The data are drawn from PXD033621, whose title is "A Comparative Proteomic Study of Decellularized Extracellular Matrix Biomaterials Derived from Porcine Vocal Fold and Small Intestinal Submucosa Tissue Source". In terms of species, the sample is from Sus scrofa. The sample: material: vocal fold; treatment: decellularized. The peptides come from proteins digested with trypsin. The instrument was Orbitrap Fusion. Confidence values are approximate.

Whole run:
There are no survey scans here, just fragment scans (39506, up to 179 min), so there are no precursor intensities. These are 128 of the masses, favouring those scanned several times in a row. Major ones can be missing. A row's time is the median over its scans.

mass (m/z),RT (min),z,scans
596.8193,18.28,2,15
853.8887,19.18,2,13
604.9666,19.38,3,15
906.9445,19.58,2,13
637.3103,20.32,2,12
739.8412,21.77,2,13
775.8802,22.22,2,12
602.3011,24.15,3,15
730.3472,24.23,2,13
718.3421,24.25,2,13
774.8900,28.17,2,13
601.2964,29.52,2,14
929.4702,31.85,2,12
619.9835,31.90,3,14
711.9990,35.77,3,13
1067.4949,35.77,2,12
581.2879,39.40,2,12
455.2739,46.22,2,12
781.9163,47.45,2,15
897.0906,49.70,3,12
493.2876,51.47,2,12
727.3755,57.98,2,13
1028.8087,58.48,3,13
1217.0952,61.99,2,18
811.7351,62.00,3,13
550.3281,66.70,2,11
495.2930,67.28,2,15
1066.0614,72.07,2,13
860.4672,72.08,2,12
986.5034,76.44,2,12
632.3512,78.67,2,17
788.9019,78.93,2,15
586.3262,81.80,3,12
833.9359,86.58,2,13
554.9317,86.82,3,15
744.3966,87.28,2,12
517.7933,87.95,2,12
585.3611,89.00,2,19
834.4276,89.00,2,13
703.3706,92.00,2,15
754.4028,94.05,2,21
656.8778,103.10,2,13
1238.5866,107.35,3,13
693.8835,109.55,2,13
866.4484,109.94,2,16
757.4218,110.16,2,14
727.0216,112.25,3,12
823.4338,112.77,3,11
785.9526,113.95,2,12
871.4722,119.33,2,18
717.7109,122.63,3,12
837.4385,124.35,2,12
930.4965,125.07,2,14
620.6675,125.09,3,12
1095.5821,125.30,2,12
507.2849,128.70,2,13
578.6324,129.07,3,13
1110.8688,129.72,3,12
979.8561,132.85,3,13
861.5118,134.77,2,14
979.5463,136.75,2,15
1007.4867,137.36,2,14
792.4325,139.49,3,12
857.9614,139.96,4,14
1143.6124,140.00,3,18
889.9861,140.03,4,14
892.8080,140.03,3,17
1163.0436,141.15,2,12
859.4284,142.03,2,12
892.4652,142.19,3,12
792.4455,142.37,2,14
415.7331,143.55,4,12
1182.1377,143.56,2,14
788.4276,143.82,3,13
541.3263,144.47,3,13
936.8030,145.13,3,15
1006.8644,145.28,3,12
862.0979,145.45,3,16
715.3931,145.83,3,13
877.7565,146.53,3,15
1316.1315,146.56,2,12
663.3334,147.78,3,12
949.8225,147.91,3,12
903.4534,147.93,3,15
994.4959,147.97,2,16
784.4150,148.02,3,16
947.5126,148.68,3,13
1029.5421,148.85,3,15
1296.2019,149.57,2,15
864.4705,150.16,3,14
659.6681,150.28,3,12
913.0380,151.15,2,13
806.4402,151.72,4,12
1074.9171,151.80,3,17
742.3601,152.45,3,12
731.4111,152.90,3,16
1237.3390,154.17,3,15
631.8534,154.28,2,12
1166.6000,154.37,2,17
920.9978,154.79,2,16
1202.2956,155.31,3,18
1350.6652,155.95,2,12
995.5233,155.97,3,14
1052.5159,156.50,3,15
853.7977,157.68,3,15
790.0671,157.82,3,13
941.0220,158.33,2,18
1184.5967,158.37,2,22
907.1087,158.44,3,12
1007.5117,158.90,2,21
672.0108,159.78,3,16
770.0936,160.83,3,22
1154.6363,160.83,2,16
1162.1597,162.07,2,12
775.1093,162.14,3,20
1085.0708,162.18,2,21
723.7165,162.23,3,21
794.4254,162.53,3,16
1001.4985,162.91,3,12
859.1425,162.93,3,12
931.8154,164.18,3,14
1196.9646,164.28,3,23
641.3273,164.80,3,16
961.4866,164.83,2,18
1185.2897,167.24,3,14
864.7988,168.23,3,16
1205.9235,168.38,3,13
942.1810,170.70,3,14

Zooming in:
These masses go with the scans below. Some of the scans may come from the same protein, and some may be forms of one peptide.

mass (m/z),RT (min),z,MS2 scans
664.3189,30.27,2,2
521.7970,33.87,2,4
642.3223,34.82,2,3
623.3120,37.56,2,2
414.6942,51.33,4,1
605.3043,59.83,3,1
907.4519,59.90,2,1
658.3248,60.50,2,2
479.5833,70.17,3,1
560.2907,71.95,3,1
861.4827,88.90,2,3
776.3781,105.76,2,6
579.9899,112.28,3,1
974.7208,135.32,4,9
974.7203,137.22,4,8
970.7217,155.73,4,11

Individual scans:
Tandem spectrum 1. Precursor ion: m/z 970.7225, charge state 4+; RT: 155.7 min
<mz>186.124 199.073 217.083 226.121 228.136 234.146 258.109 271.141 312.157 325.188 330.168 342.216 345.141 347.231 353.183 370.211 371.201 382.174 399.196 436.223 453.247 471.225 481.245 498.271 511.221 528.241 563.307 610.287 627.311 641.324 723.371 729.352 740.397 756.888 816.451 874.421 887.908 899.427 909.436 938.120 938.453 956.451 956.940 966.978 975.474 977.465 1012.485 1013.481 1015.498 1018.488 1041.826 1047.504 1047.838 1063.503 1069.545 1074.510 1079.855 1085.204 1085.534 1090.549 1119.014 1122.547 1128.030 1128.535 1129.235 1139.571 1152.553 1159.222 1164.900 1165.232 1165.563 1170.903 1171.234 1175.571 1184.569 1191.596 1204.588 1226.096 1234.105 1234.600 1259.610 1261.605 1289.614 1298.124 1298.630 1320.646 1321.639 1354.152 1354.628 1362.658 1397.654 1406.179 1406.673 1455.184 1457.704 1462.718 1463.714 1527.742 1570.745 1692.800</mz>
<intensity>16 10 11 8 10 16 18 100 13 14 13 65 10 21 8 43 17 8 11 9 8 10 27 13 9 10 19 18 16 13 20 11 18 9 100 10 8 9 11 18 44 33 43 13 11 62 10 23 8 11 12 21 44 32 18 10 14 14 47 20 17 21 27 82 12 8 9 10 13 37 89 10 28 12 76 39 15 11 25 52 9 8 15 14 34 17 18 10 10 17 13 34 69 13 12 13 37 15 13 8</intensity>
ID: VGNVQELSELSEQVLETLHDAMHETLC[Carboxymethyl]PGVTDISK, probability 0.99
Annotated peaks: 271.141 [b(3)], 816.451 [y(8)], 1184.569 [y(21) 2+], 1406.673 [y(25) 2+ iso1], 342.216 [a(4)], 977.465 [y(9)], 1234.600 [y(22) 2+ iso1], 1085.534 [y(29) 3+ iso1], 938.453 [b(9)-H2O], 1047.838 [y(28) 3+ iso1], 370.211 [b(4)], 1191.596 [y(11)], 1406.179 [y(25) 2+], 1298.630 [y(23) 2+ iso1], 956.451 [y(17) 2+], 1063.503 [y(19) 2+], 1171.234 [y(31) 3+ iso1], 1128.030 [y(20) 2+], 481.245 [b(5)-NH3], 1234.105 [y(22) 2+], 1047.504 [y(28) 3+], 347.231 [y(3)], 1090.549 [y(10)], 723.371 [b(7)-NH3], 563.307 [y(5)], 610.287 [b(6)-NH3], 740.397 [b(7)], 258.109 [internal-QE], 1321.639 [y(12) iso1], 1069.545 [b(10)], 1119.014 [y(20)-H2O 2+], 1320.646 [y(12)], 1362.658 [y(24) 2+], 627.311 [b(6)], 234.146 [y(2)], 1289.614 [y(23)-NH3 2+], 1298.124 [y(23) 2+], 1085.204 [y(29) 3+], 1570.745 [y(28) 2+], 312.157 [internal-ELS-H2O], 498.271 [b(5)], 1397.654 [y(25)-NH3 2+], 1462.718 [y(26) 2+], 330.168 [internal-ELS], 1457.704 [y(13)], 1175.571 [y(21)-H2O 2+], 729.352 [y(13) 2+], 217.083 [internal-SE], 1018.488 [y(27) 3+], 975.474 [y(26) 3+], 345.141 [internal-SEQ], 471.225 [internal-NVQE], 228.136 [internal-VQ], 1354.152 [y(24)-NH3 2+], 199.073 [internal-SE-H2O], 1170.903 [y(31) 3+], 353.183 [b(4)-NH3], 887.908 [y(16) 2+], 1139.571 [b(11)-NH3]

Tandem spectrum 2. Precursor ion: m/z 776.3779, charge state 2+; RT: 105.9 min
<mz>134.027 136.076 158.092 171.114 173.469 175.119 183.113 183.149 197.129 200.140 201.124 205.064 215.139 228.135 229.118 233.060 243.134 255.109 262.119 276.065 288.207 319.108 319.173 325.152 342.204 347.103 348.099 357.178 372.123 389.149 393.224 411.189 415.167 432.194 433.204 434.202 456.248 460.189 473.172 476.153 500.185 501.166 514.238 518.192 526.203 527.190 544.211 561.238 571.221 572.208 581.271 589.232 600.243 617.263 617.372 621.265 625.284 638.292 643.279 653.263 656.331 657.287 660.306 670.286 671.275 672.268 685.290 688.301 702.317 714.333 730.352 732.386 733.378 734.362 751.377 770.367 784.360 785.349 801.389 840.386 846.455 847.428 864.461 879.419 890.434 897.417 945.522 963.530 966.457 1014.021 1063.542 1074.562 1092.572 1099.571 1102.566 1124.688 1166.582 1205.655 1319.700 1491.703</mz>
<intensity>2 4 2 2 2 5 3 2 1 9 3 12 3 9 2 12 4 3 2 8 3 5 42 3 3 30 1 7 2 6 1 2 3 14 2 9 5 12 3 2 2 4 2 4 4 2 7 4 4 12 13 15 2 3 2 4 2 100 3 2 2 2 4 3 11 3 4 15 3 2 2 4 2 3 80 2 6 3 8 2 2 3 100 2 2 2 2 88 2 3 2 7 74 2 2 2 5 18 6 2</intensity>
ID: AC[Carboxymethyl]NLEVILGFDGSR, probability 0.99
Annotated peaks: 638.292 [y(6)], 864.461 [y(8)], 963.530 [y(9)], 751.377 [y(7)], 1092.572 [y(10)], 319.173 [y(3)], 347.103 [b(3)], 1205.655 [y(11)], 589.232 [b(5)], 688.301 [b(6)], 432.194 [a(4)], 581.271 [y(5)], 460.189 [b(4)], 233.060 [b(2)], 572.208 [b(5)-NH3], 205.064 [a(2)], 671.275 [b(6)-NH3], 228.135 [internal-NL], 200.140 [internal-NL-CO], 434.202 [y(4)], 801.389 [b(7)], 276.065 [internal-C[Carboxymethyl]N], 1074.562 [y(10)-H2O], 357.178 [internal-NLE], 784.360 [b(7)-NH3], 1319.700 [y(12)], 389.149 [internal-C[Carboxymethyl]NL], 175.119 [y(1)], 456.248 [internal-NLEV], 319.108 [a(3)], 243.134 [internal-LE], 561.238 [a(5)], 660.306 [a(6)], 518.192 [internal-C[Carboxymethyl]NLE], 621.265 [y(6)-NH3], 571.221 [b(5)-H2O], 215.139 [internal-LE-CO], 342.204 [internal-LEV], 201.124 [internal-EV-CO], 847.428 [y(8)-NH3], 670.286 [b(6)-H2O], 229.118 [internal-EV], 945.522 [y(9)-H2O], 158.092 [y(1)-NH3], 846.455 [y(8)-H2O], 171.114 [internal-LG]

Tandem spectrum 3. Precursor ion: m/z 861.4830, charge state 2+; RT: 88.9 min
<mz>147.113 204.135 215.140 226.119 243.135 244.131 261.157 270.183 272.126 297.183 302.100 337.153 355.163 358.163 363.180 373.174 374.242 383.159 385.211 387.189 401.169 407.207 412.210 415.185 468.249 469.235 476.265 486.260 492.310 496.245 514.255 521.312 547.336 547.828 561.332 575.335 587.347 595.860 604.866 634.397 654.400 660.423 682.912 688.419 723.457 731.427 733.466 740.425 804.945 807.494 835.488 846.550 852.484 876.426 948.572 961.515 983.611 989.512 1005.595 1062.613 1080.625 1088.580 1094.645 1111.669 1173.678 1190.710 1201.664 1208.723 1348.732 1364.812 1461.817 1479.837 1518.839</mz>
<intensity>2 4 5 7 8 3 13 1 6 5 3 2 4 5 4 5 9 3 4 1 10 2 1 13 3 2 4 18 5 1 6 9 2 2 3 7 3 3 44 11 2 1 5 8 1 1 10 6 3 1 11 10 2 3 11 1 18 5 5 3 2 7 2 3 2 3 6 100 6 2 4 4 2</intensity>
ID: IEDGVPQHLVLFLGGK, probability 0.99
Annotated peaks: 1208.723 [y(11)], 604.866 [y(11) 2+], 486.260 [a(5)], 983.611 [y(9)], 415.185 [b(4)], 261.157 [y(3)], 634.397 [y(6)], 401.169 [internal-EDGV], 733.466 [y(7)], 846.550 [y(8)], 521.312 [y(5)], 374.242 [y(4)], 688.419 [internal-PQHLVL], 243.135 [b(2)], 1088.580 [b(10)], 575.335 [internal-PQHLV], 226.119 [internal-PQ], 1348.732 [b(12)], 272.126 [internal-DGV], 514.255 [b(5)], 1201.664 [b(11)], 740.425 [y(14) 2+], 492.310 [y(9) 2+], 989.512 [b(9)], 215.140 [a(2)], 358.163 [b(3)], 682.912 [y(13) 2+], 476.265 [internal-PQHL], 363.180 [internal-PQH], 1461.817 [b(13)], 1479.837 [y(14)], 204.135 [y(2)], 302.100 [internal-EDG], 1111.669 [y(10)], 876.426 [b(8)], 244.131 [y(3)-NH3], 804.945 [y(15) 2+], 654.400 [y(12) 2+], 147.113 [y(1)], 852.484 [precursor-H2O 2+], 1364.812 [y(13)], 1094.645 [y(10)-NH3], 547.828 [y(10)-NH3 2+], 1518.839 [b(14)], 961.515 [a(9)], 496.245 [b(5)-H2O], 387.189 [a(4)]

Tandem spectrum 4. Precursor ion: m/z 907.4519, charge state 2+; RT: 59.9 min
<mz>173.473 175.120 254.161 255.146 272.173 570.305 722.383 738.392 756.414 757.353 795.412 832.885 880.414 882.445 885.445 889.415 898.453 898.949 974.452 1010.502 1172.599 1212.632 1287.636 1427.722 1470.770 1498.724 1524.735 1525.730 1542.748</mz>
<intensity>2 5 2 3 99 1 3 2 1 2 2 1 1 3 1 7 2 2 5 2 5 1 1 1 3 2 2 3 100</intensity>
ID: [Formyl]-NIDRTELQTITNDPR, probability 0.75
Annotated peaks: 1542.748 [b(13)], 272.173 [y(2)], 175.120 [y(1)], 255.146 [y(2)-NH3], 1525.730 [b(13)-NH3], 722.383 [y(12) 2+], 254.161 [y(2)-H2O], 898.949 [precursor-NH3 2+], 757.353 [b(6)], 898.453 [precursor-H2O 2+], 1524.735 [b(13)-H2O], 1212.632 [b(10)], 1427.722 [b(12)]

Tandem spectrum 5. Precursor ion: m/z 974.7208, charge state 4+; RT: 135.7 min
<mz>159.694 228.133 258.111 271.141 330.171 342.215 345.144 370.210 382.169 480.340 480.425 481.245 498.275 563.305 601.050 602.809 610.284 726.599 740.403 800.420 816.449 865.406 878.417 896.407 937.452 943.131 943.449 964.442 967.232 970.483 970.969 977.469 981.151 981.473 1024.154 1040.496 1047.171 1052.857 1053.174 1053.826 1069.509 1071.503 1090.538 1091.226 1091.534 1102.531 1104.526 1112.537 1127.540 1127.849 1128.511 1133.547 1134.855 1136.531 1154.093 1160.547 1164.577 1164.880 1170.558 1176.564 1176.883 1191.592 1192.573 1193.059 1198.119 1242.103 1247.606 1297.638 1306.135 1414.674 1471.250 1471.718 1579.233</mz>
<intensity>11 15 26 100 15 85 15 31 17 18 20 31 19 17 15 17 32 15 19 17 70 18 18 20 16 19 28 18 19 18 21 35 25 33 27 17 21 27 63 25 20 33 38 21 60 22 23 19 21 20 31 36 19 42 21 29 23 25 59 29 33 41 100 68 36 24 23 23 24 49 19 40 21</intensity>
Relative to scan 1, the neutral mass is about 15.99 Da heavier. The peaks in common include scan 1's b(4), b(5), b(7), y(5), y(8), y(9), y(10) and y(11). Moved by the same mass, divided by the ion's charge: that scan's y(17) 2+ to 964.442, y(19) 2+ to 1071.503, y(21) 2+ to 1192.573, y(22) 2+ to 1242.103, y(23) 2+ to 1306.135.
ID: VGNVQELSELSEQVLETLHDAM[Oxidation]HETLC[Carboxymethyl]PGVTDISK, probability 0.90
Annotated peaks: 271.141 [b(3)], 1192.573 [y(21) 2+], 342.215 [a(4)], 816.449 [y(8)], 1191.592 [y(11)], 1090.538 [y(10)], 1133.547 [y(30) 3+], 977.469 [y(9)], 1071.503 [y(19) 2+], 610.284 [b(6)-NH3], 370.210 [b(4)], 481.245 [b(5)-NH3], 1052.857 [y(28) 3+], 1242.103 [y(22) 2+], 1306.135 [y(23) 2+], 1297.638 [y(23)-NH3 2+], 1102.531 [b(20)-NH3 2+], 740.403 [b(7)], 498.275 [b(5)], 943.131 [y(25) 3+], 964.442 [y(17) 2+], 970.483 [precursor-NH3 4+], 563.305 [y(5)], 345.144 [internal-SEQ], 330.171 [internal-ELS]

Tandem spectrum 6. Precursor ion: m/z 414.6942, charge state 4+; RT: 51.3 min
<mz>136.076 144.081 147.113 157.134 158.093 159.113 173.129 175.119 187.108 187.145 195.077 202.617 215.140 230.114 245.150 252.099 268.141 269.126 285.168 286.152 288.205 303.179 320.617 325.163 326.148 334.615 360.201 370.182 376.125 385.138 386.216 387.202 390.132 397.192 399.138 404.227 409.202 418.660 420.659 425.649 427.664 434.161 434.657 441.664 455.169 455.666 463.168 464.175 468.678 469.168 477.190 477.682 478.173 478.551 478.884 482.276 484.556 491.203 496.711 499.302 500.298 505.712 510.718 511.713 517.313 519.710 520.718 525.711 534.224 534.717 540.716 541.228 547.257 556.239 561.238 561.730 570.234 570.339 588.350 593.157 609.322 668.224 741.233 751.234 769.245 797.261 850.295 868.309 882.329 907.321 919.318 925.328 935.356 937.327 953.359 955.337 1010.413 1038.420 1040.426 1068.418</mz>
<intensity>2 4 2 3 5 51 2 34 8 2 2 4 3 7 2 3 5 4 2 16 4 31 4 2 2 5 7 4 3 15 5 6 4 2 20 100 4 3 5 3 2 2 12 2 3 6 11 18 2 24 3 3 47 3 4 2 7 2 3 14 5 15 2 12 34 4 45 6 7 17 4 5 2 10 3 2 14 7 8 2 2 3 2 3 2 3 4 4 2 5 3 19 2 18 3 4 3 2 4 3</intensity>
ID: SVEDAQEASLALTQR with a calcium ion in place of two protons (+37.947 Da); the site is not settled, probability 0.90
Annotated peaks: 404.227 [y(3)], 159.113 [a(2)], 517.313 [y(4)], 175.119 [y(1)], 303.179 [y(2)], 937.327 [b(9)-H2O], 286.152 [y(2)-NH3], 499.302 [y(4)-H2O], 187.108 [b(2)], 588.350 [y(5)], 230.114 [internal-TQ], 570.339 [y(5)-H2O], 387.202 [y(3)-NH3], 158.093 [y(1)-NH3], 386.216 [y(3)-H2O], 850.295 [b(8)-H2O], 868.309 [b(8)], 1040.426 [a(10)], 202.617 [y(3) 2+], 955.337 [b(9)], 1068.418 [b(10)], 668.224 [b(6)], 797.261 [b(7)], 215.140 [internal-LT], 187.145 [internal-LT-CO], 285.168 [y(2)-H2O]

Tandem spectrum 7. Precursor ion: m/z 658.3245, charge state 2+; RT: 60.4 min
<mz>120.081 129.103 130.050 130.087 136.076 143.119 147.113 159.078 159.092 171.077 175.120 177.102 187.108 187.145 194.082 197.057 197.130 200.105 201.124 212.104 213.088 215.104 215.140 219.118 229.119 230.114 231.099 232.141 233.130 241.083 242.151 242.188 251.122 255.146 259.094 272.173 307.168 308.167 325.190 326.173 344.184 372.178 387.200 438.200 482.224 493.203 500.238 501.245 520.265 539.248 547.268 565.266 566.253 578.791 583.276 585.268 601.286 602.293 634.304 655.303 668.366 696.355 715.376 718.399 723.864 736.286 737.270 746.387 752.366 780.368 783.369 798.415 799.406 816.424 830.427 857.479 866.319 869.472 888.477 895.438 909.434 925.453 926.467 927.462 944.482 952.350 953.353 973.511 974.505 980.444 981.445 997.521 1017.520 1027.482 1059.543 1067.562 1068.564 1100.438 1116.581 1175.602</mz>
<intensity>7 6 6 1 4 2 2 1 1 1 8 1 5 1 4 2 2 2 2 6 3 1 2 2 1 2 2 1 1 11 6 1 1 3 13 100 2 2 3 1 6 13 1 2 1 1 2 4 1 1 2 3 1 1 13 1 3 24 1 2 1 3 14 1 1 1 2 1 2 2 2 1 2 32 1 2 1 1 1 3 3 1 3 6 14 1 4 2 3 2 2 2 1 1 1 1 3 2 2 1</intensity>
ID: [Formyl]-TELQTITNDPR, probability 0.85
Annotated peaks: 272.173 [y(2)], 816.424 [y(7)], 602.293 [y(5)], 944.482 [y(8)], 715.376 [y(6)], 372.178 [b(3)], 583.276 [b(5)-H2O], 259.094 [b(2)], 241.083 [b(2)-H2O], 175.120 [y(1)], 927.462 [y(8)-NH3], 212.104 [internal-QT-H2O], 130.050 [b(1)], 344.184 [a(3)], 242.151 [internal-LQ], 501.245 [y(4)], 926.467 [y(8)-H2O], 601.286 [b(5)], 696.355 [b(6)-H2O], 255.146 [y(2)-NH3], 213.088 [internal-DP], 799.406 [y(7)-NH3], 231.099 [a(2)], 500.238 [b(4)], 230.114 [internal-QT], 215.140 [internal-TI], 197.130 [internal-TI-H2O], 187.145 [internal-TI-CO], 585.268 [y(5)-NH3], 387.200 [y(3)], 482.224 [b(4)-H2O], 798.415 [y(7)-H2O]

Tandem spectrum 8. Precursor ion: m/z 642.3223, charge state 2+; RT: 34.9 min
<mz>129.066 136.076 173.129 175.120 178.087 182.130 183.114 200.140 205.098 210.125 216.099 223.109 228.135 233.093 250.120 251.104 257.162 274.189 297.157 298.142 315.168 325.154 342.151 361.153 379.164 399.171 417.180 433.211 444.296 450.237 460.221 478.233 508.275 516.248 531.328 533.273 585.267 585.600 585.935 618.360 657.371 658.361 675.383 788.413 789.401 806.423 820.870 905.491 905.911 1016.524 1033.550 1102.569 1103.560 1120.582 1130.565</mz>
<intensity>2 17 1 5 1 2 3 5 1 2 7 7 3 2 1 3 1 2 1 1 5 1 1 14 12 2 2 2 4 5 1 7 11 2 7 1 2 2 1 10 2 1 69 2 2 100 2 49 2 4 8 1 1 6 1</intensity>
ID: YSQVMGSSGIVR, probability 0.99
Annotated peaks: 806.423 [y(8)], 675.383 [y(7)], 905.491 [y(9)], 136.076 [imm(Y)], 361.153 [b(3)-H2O], 379.164 [b(3)], 508.275 [y(10)-H2O 2+], 618.360 [y(6)], 1033.550 [y(10)], 216.099 [internal-SQ], 478.233 [b(4)], 531.328 [y(5)], 223.109 [a(2)], 1120.582 [y(11)], 315.168 [internal-SQV], 175.120 [y(1)], 450.237 [a(4)], 200.140 [internal-QV-CO], 1016.524 [y(10)-NH3], 444.296 [y(4)], 251.104 [b(2)], 228.135 [internal-QV], 274.189 [y(2)], 233.093 [b(2)-H2O], 788.413 [y(8)-H2O], 789.401 [y(8)-NH3], 657.371 [y(7)-H2O], 658.361 [y(7)-NH3], 1103.560 [y(11)-NH3], 257.162 [y(2)-NH3], 1102.569 [y(11)-H2O], 297.157 [internal-SQV-H2O], 460.221 [b(4)-H2O]

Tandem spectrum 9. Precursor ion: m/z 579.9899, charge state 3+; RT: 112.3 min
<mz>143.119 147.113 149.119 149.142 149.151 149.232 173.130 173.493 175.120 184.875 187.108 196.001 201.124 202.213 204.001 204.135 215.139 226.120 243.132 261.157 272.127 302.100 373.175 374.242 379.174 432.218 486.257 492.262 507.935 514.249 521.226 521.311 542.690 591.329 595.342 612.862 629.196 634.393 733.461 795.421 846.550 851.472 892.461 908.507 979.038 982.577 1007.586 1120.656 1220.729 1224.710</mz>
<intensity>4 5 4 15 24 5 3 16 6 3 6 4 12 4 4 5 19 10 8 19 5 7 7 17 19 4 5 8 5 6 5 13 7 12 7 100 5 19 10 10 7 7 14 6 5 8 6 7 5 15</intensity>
Relative to scan 3, the neutral mass is about 16.00 Da heavier. Recurring here: that scan's y(1), y(2), y(3), y(4), y(5), y(6), y(7) and y(8). Moved by the same mass, divided by the ion's charge: scan 3's y(11) to 1224.710, y(11) 2+ to 612.862.
ID: IEDGVP[Oxidation]QHLVLFLGGK, probability 0.55; else IEDGVPQH[Oxidation]LVLFLGGK, probability 0.20
The peaks do not settle the modification site.
Annotated peaks, taking the likeliest candidate: 612.862 [y(11) 2+], 215.139 [a(2)], 379.174 [internal-P[Oxidation]QH], 261.157 [y(3)], 634.393 [y(6)], 374.242 [y(4)], 1224.710 [y(11)], 521.311 [y(5)], 591.329 [internal-P[Oxidation]QHLV], 733.461 [y(7)], 492.262 [internal-P[Oxidation]QHL], 243.132 [b(2)], 302.100 [internal-EDG], 846.550 [y(8)], 187.108 [y(2)-NH3], 514.249 [b(5)], 272.127 [internal-DGV], 204.135 [y(2)], 147.113 [y(1)], 486.257 [a(5)]

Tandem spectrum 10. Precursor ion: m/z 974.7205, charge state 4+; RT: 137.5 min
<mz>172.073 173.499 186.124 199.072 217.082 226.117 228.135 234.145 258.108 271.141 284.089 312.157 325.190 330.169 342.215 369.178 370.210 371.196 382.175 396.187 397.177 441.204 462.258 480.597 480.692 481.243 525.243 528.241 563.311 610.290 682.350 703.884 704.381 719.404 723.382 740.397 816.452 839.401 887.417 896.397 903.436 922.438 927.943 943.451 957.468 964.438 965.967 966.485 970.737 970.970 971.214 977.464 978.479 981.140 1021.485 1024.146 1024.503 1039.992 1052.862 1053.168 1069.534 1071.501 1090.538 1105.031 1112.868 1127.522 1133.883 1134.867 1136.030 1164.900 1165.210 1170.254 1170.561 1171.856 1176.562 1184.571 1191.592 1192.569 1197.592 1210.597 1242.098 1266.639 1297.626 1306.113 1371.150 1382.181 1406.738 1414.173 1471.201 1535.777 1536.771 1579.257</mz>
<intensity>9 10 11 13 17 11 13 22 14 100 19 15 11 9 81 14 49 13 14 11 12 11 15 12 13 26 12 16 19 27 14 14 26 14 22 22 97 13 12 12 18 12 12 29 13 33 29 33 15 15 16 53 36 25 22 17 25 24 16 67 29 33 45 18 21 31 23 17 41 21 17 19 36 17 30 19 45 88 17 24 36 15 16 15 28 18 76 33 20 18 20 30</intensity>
Same precursor as scan 5, but 2 min later. Recurring here: that scan's y(9), y(10), y(11), y(17) 2+, y(19) 2+, y(21) 2+, y(22) 2+ and y(23) 2+.
ID: VGNVQELSELSEQVLETLHDAM[Oxidation]HETLC[Carboxymethyl]PGVTDISK, probability 0.98
Annotated peaks: 271.141 [b(3)], 816.452 [y(8)], 1192.569 [y(21) 2+], 342.215 [a(4)], 977.464 [y(9)], 370.210 [b(4)], 1090.538 [y(10)], 1191.592 [y(11)], 1136.030 [y(20) 2+], 1242.098 [y(22) 2+], 964.438 [y(17) 2+], 1071.501 [y(19) 2+], 1414.173 [y(25) 2+], 1127.522 [y(20)-NH3 2+], 1069.534 [b(10)], 610.290 [b(6)-NH3], 481.243 [b(5)-NH3], 740.397 [b(7)], 234.145 [y(2)], 563.311 [y(5)], 1297.626 [y(23)-NH3 2+], 462.258 [y(4)], 1306.113 [y(23) 2+], 312.157 [internal-ELS-H2O], 719.404 [y(7)], 371.196 [internal-QEL], 330.169 [internal-ELS]

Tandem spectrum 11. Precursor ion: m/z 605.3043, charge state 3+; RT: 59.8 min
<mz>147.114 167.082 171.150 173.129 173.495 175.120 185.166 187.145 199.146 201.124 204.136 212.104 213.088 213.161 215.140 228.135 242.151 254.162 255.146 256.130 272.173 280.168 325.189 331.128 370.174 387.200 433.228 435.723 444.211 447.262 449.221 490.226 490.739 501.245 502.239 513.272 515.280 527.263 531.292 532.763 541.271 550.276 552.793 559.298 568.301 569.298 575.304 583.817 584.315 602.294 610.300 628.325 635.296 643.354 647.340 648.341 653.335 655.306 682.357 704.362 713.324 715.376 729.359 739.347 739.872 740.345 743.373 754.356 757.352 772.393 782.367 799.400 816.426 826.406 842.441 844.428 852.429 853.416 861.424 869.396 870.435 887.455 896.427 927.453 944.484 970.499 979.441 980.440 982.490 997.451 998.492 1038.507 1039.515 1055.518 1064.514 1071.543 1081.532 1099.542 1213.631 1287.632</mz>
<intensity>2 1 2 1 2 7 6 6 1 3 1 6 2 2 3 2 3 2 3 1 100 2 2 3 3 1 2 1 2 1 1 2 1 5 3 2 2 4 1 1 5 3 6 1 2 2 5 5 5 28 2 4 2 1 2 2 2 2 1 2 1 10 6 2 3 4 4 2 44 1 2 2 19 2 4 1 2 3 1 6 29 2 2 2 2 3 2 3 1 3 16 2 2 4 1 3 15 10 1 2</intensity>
Compared with scan 7, the neutral mass is about 498.26 Da heavier. Shared peaks include scan 7's y(1), y(2), y(3), y(4), y(5), y(6), y(7) and y(8). Shifted by that mass: that scan's b(2) to 757.352 (b(6) here), b(3) to 870.435 (b(7) here), b(4) to 998.492 (b(8) here), b(5) to 1099.542 (b(9) here).
ID: [Formyl]-NIDRTELQTITNDPR, probability 0.85
Annotated peaks: 272.173 [y(2)], 757.352 [b(6)], 870.435 [b(7)], 602.294 [y(5)], 816.426 [y(7)], 998.492 [b(8)], 1081.532 [b(9)-H2O], 1099.542 [b(9)], 715.376 [y(6)], 175.120 [y(1)], 729.359 [a(6)], 187.145 [internal-TI-CO], 541.271 [b(9)-H2O 2+], 501.245 [y(4)], 842.441 [a(7)], 527.263 [b(4)], 255.146 [y(2)-NH3], 1071.543 [a(9)], 550.276 [b(9) 2+], 215.140 [internal-TI], 853.416 [b(7)-NH3], 370.174 [y(3)-NH3], 970.499 [a(8)], 242.151 [internal-LQ], 331.128 [internal-TND], 648.341 [b(11)-H2O 2+], 852.429 [b(7)-H2O], 944.484 [y(8)], 228.135 [a(2)], 254.162 [y(2)-H2O], 927.453 [y(8)-NH3], 610.300 [b(5)-H2O], 213.088 [internal-DP], 739.347 [b(6)-H2O], 799.400 [y(7)-NH3], 444.211 [internal-ITND], 256.130 [b(2)], 435.723 [b(7) 2+], 387.200 [y(3)]

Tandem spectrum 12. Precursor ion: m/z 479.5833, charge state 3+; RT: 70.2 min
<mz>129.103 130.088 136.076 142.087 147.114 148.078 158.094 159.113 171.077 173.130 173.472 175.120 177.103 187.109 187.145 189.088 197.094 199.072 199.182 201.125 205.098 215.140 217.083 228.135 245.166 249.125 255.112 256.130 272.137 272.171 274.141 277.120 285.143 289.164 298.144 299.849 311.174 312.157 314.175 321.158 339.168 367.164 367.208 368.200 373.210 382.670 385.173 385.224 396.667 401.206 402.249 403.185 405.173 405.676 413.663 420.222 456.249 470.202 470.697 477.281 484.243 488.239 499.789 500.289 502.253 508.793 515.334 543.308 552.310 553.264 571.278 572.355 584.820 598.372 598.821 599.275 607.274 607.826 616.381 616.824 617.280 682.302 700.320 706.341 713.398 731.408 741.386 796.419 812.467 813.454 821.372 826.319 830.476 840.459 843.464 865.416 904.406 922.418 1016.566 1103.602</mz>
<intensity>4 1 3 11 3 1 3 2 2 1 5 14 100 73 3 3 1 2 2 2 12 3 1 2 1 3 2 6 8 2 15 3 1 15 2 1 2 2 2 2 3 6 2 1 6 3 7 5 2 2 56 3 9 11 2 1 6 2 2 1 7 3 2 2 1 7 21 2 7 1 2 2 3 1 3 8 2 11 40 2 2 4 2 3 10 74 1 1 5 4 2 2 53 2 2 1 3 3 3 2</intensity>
ID: GFESK[Carboxymethyl]VDTILNR, probability 0.75
Annotated peaks: 177.103 [a(2)], 731.408 [y(6)], 402.249 [y(3)], 830.476 [y(7)], 616.381 [y(5)], 515.334 [y(4)], 289.164 [y(2)], 274.141 [internal-SK[Carboxymethyl]], 175.120 [y(1)], 205.098 [b(2)], 607.826 [y(10)-H2O 2+], 713.398 [y(6)-H2O], 272.137 [y(2)-NH3], 552.310 [y(9) 2+], 385.173 [internal-ESK[Carboxymethyl]-H2O], 508.793 [y(8) 2+], 373.210 [internal-SK[Carboxymethyl]V], 256.130 [internal-SK[Carboxymethyl]-H2O], 812.467 [y(7)-H2O], 385.224 [y(3)-NH3], 813.454 [y(7)-NH3], 189.088 [internal-ES-CO], 215.140 [internal-TI], 706.341 [b(6)], 488.239 [internal-SK[Carboxymethyl]VD], 904.406 [b(8)-H2O], 158.094 [y(1)-NH3], 403.185 [internal-ESK[Carboxymethyl]], 187.145 [internal-TI-CO], 922.418 [b(8)], 277.120 [internal-FE], 249.125 [internal-FE-CO], 821.372 [b(7)], 228.135 [internal-LN], 401.206 [internal-K[Carboxymethyl]VD], 616.824 [y(10) 2+], 500.289 [y(8)-H2O 2+ iso1], 607.274 [b(5)], 199.072 [internal-ES-H2O], 1103.602 [y(9)], 499.789 [y(8)-H2O 2+], 543.308 [y(9)-H2O 2+], 502.253 [internal-ESK[Carboxymethyl]V], 598.372 [y(5)-H2O], 217.083 [internal-ES]

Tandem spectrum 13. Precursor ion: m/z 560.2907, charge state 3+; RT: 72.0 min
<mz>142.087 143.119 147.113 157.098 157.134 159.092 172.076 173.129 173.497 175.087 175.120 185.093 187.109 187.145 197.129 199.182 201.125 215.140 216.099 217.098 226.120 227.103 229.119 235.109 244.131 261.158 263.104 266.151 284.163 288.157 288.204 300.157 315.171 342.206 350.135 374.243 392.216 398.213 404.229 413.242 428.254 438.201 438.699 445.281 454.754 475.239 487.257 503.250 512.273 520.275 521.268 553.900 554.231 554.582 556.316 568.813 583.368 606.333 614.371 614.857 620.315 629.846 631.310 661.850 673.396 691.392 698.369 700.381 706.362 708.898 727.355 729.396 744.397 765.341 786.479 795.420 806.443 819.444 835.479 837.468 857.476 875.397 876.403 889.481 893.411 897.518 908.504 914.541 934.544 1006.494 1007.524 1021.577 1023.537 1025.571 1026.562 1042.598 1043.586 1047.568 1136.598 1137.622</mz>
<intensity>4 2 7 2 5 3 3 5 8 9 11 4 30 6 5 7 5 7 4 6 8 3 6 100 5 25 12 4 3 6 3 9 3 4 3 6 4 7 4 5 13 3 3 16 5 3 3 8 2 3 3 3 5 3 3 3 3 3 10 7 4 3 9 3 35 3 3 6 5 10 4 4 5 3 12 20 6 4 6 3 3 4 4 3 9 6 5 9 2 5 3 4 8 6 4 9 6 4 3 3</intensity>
ID: DFSTK[Carboxymethyl]QQIIDAINK, probability 0.75
Annotated peaks: 235.109 [a(2)], 673.396 [y(6)], 261.158 [y(2)], 445.281 [y(4)], 428.254 [y(4)-NH3], 786.479 [y(7)], 263.104 [b(2)], 708.898 [y(12) 2+], 1042.598 [y(9)], 893.411 [b(7)], 300.157 [internal-IDA], 914.541 [y(8)], 503.250 [internal-STK[Carboxymethyl]Q], 147.113 [y(1)], 614.857 [y(10) 2+], 374.243 [y(3)], 288.157 [internal-TK[Carboxymethyl]], 229.119 [internal-ID], 1025.571 [y(9)-NH3], 700.381 [y(12)-NH3 2+], 897.518 [y(8)-NH3], 201.125 [internal-ID-CO], 244.131 [y(2)-NH3], 1006.494 [b(8)], 413.242 [internal-IIDA], 876.403 [b(7)-H2O iso1], 875.397 [b(7)-H2O], 342.206 [internal-IID], 315.171 [internal-K[Carboxymethyl]Q], 765.341 [b(6)], 438.699 [b(7)-NH3 2+], 556.316 [internal-K[Carboxymethyl]QQI], 606.333 [y(10)-NH3 2+], 350.135 [b(3)], 438.201 [b(7)-H2O 2+]

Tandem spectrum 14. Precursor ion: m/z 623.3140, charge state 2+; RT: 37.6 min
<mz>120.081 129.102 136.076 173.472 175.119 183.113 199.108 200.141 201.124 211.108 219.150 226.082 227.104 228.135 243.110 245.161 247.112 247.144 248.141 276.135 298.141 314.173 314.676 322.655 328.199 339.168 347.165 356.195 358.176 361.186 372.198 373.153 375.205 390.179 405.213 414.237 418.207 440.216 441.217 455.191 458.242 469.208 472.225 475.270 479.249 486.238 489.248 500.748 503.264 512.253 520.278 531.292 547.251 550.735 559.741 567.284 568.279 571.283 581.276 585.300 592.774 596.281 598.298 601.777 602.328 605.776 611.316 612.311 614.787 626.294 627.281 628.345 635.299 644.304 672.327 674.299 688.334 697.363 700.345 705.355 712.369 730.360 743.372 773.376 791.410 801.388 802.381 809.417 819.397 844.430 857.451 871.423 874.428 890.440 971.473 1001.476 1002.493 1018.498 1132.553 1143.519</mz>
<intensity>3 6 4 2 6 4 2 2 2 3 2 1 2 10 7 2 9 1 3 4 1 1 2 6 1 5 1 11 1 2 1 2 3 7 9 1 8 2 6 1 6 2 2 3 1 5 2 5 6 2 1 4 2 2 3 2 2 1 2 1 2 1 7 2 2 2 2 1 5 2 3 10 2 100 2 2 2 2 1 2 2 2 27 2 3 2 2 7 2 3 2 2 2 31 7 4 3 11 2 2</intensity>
ID: LNQFVPEAGS[Formyl]R, probability 0.85
Annotated peaks: 644.304 [y(6)], 890.440 [y(8)], 743.372 [y(7)], 356.195 [b(3)], 1018.498 [y(9)], 228.135 [b(2)], 418.207 [y(4)], 243.110 [internal-NQ], 390.179 [internal-NQF], 322.655 [y(6) 2+], 503.264 [b(4)], 175.119 [y(1)], 500.748 [y(9)-H2O 2+], 486.238 [b(4)-NH3], 339.168 [b(3)-NH3], 276.135 [internal-QF], 1001.476 [y(9)-NH3], 211.108 [b(2)-NH3], 375.205 [internal-QFV], 120.081 [imm(F)], 627.281 [y(6)-NH3], 475.270 [a(4)], 248.141 [internal-QF-CO], 489.248 [internal-NQFV], 547.251 [y(5)], 626.294 [y(6)-H2O], 602.328 [b(5)], 199.108 [internal-PE-CO], 200.141 [a(2)], 219.150 [internal-FV-CO], 1132.553 [y(10)], 227.104 [internal-PE], 247.144 [internal-FV], 298.141 [internal-PEA], 585.300 [b(5)-NH3], 347.165 [y(3)], 328.199 [a(3)]

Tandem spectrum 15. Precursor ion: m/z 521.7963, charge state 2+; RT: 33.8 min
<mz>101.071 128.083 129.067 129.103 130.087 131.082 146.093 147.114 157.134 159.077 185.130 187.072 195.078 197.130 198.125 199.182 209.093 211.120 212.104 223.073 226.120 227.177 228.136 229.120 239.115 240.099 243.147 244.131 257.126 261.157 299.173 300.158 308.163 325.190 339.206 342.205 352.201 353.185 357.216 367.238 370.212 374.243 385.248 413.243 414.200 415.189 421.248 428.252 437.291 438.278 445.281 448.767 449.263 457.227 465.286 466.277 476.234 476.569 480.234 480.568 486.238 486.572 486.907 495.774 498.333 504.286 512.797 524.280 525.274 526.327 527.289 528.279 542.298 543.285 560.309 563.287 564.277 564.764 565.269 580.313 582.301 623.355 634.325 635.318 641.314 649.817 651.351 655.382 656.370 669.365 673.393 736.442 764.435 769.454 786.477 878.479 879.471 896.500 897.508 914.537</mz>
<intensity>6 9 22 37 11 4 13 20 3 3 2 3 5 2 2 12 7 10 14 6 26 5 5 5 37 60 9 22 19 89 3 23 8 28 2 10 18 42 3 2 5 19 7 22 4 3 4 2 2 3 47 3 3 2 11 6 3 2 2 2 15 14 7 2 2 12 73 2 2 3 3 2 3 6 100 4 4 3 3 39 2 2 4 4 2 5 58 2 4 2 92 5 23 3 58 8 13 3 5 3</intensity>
ID: QQIIDAINK, probability 0.99
Annotated peaks: 560.309 [y(5)], 673.393 [y(6)], 261.157 [y(2)], 512.797 [precursor-H2O 2+], 240.099 [b(2)-NH3], 786.477 [y(7)], 651.351 [b(6)-H2O], 445.281 [y(4)], 353.185 [b(3)-NH3], 580.313 [b(5)-H2O], 239.115 [b(2)-H2O], 129.103 [y(1)-H2O], 300.158 [internal-IDA], 764.435 [b(7)-H2O], 244.131 [y(2)-NH3], 413.243 [internal-IIDA], 147.114 [y(1)], 374.243 [y(3)], 257.126 [b(2)], 352.201 [b(3)-H2O], 879.471 [b(8)-NH3], 199.182 [internal-II-CO], 465.286 [b(4)-H2O], 130.087 [y(1)-NH3], 342.205 [internal-IID], 243.147 [y(2)-H2O], 878.479 [b(8)-H2O], 543.285 [y(5)-NH3], 101.071 [a(1)], 229.120 [internal-ID], 370.212 [b(3)], 897.508 [y(8)-NH3], 228.136 [internal-IN], 227.177 [internal-II], 414.200 [internal-DAIN], 656.370 [y(6)-NH3], 357.216 [y(3)-NH3], 187.072 [internal-DA], 542.298 [y(5)-H2O], 448.767 [y(8)-H2O 2+], 449.263 [y(8)-NH3 2+], 769.454 [y(7)-NH3], 159.077 [internal-DA-CO], 157.134 [internal-AI-CO], 299.173 [internal-AIN], 914.537 [y(8)], 428.252 [y(4)-NH3], 655.382 [y(6)-H2O], 669.365 [b(6)], 185.130 [internal-AI]

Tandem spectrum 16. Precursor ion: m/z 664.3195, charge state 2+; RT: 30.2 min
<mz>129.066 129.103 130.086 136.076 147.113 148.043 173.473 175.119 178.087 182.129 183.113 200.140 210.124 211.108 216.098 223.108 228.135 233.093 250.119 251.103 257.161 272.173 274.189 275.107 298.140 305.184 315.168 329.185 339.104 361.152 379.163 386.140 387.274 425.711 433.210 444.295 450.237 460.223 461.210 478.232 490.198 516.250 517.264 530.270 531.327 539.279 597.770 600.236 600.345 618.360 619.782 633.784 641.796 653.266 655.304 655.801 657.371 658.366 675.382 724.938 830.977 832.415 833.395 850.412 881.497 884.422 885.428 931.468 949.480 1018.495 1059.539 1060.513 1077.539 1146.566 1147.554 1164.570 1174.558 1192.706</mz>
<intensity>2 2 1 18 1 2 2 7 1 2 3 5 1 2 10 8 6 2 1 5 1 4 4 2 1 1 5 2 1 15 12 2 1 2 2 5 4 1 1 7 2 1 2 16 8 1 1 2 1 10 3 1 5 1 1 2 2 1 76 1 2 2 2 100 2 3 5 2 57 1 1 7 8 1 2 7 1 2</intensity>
ID: YSQVM[Oxidation]GS[Formyl]SGIVR, probability 0.30
Annotated peaks: 850.412 [y(8)], 949.480 [y(9)], 136.076 [imm(Y)], 530.270 [y(10)-H2O 2+], 361.152 [b(3)-H2O], 379.163 [b(3)], 216.098 [internal-SQ], 531.327 [y(5)], 1077.539 [y(10)], 223.108 [a(2)], 1164.570 [y(11)], 175.119 [y(1)], 1060.513 [y(10)-NH3], 478.232 [b(4)], 228.135 [internal-QV], 444.295 [y(4)], 315.168 [y(6)-NH3 2+], 251.103 [b(2)], 200.140 [internal-QV-CO], 450.237 [a(4)], 274.189 [y(2)], 425.711 [y(8) 2+], 233.093 [b(2)-H2O], 931.468 [y(9)-H2O], 1147.554 [y(11)-NH3], 1146.566 [y(11)-H2O], 460.223 [b(4)-H2O], 1059.539 [y(10)-H2O], 387.274 [y(3)], 539.279 [y(10) 2+], 257.161 [y(2)-NH3], 461.210 [b(4)-NH3]

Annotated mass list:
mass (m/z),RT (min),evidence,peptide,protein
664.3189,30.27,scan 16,YSQVM[Oxidation]GS[Formyl]SGIVR (only a guess),"COL6A3, if the peptide is right"
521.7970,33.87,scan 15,QQIIDAINK,COL6A3
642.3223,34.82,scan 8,YSQVMGSSGIVR,COL6A3
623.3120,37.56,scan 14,LNQFVPEAGS[Formyl]R,COL6A3
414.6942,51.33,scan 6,SVEDAQEASLALTQR with a calcium ion in place of two protons (+37.947 Da); the site is not settled,COL6A3
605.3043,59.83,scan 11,[Formyl]-NIDRTELQTITNDPR,COL6A3
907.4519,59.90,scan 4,[Formyl]-NIDRTELQTITNDPR (uncertain),"COL6A3, if the peptide is right"
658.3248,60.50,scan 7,[Formyl]-TELQTITNDPR,COL6A3
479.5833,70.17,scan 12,GFESK[Carboxymethyl]VDTILNR (uncertain),"COL6A3, if the peptide is right"
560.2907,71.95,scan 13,DFSTK[Carboxymethyl]QQIIDAINK (uncertain),"COL6A3, if the peptide is right"
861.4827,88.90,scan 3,IEDGVPQHLVLFLGGK,COL6A3
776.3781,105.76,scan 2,AC[Carboxymethyl]NLEVILGFDGSR,COL6A3
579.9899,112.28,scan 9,IEDGVP[Oxidation]QHLVLFLGGK (uncertain),"COL6A3, if the peptide is right"
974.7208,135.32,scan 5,VGNVQELSELSEQVLETLHDAM[Oxidation]HETLC[Carboxymethyl]PGVTDISK,COL6A3
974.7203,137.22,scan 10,VGNVQELSELSEQVLETLHDAM[Oxidation]HETLC[Carboxymethyl]PGVTDISK,COL6A3
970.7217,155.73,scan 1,VGNVQELSELSEQVLETLHDAMHETLC[Carboxymethyl]PGVTDISK,COL6A3

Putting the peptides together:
- Scans 1, 2, 3, 5, 6, 7, 8, 10, 11, 14 and 15: 9 peptides of Collagen alpha-3(VI) chain (COL6A3, A0A8D1N6W3). These scans cover residues 1329-1344, 1352-1363, 1370-1384, 1493-1501, 1521-1531, 1548-1562 and 1592-1640 of its 2917 residues. Scans 4, 9, 12, 13 and 16 may belong here too.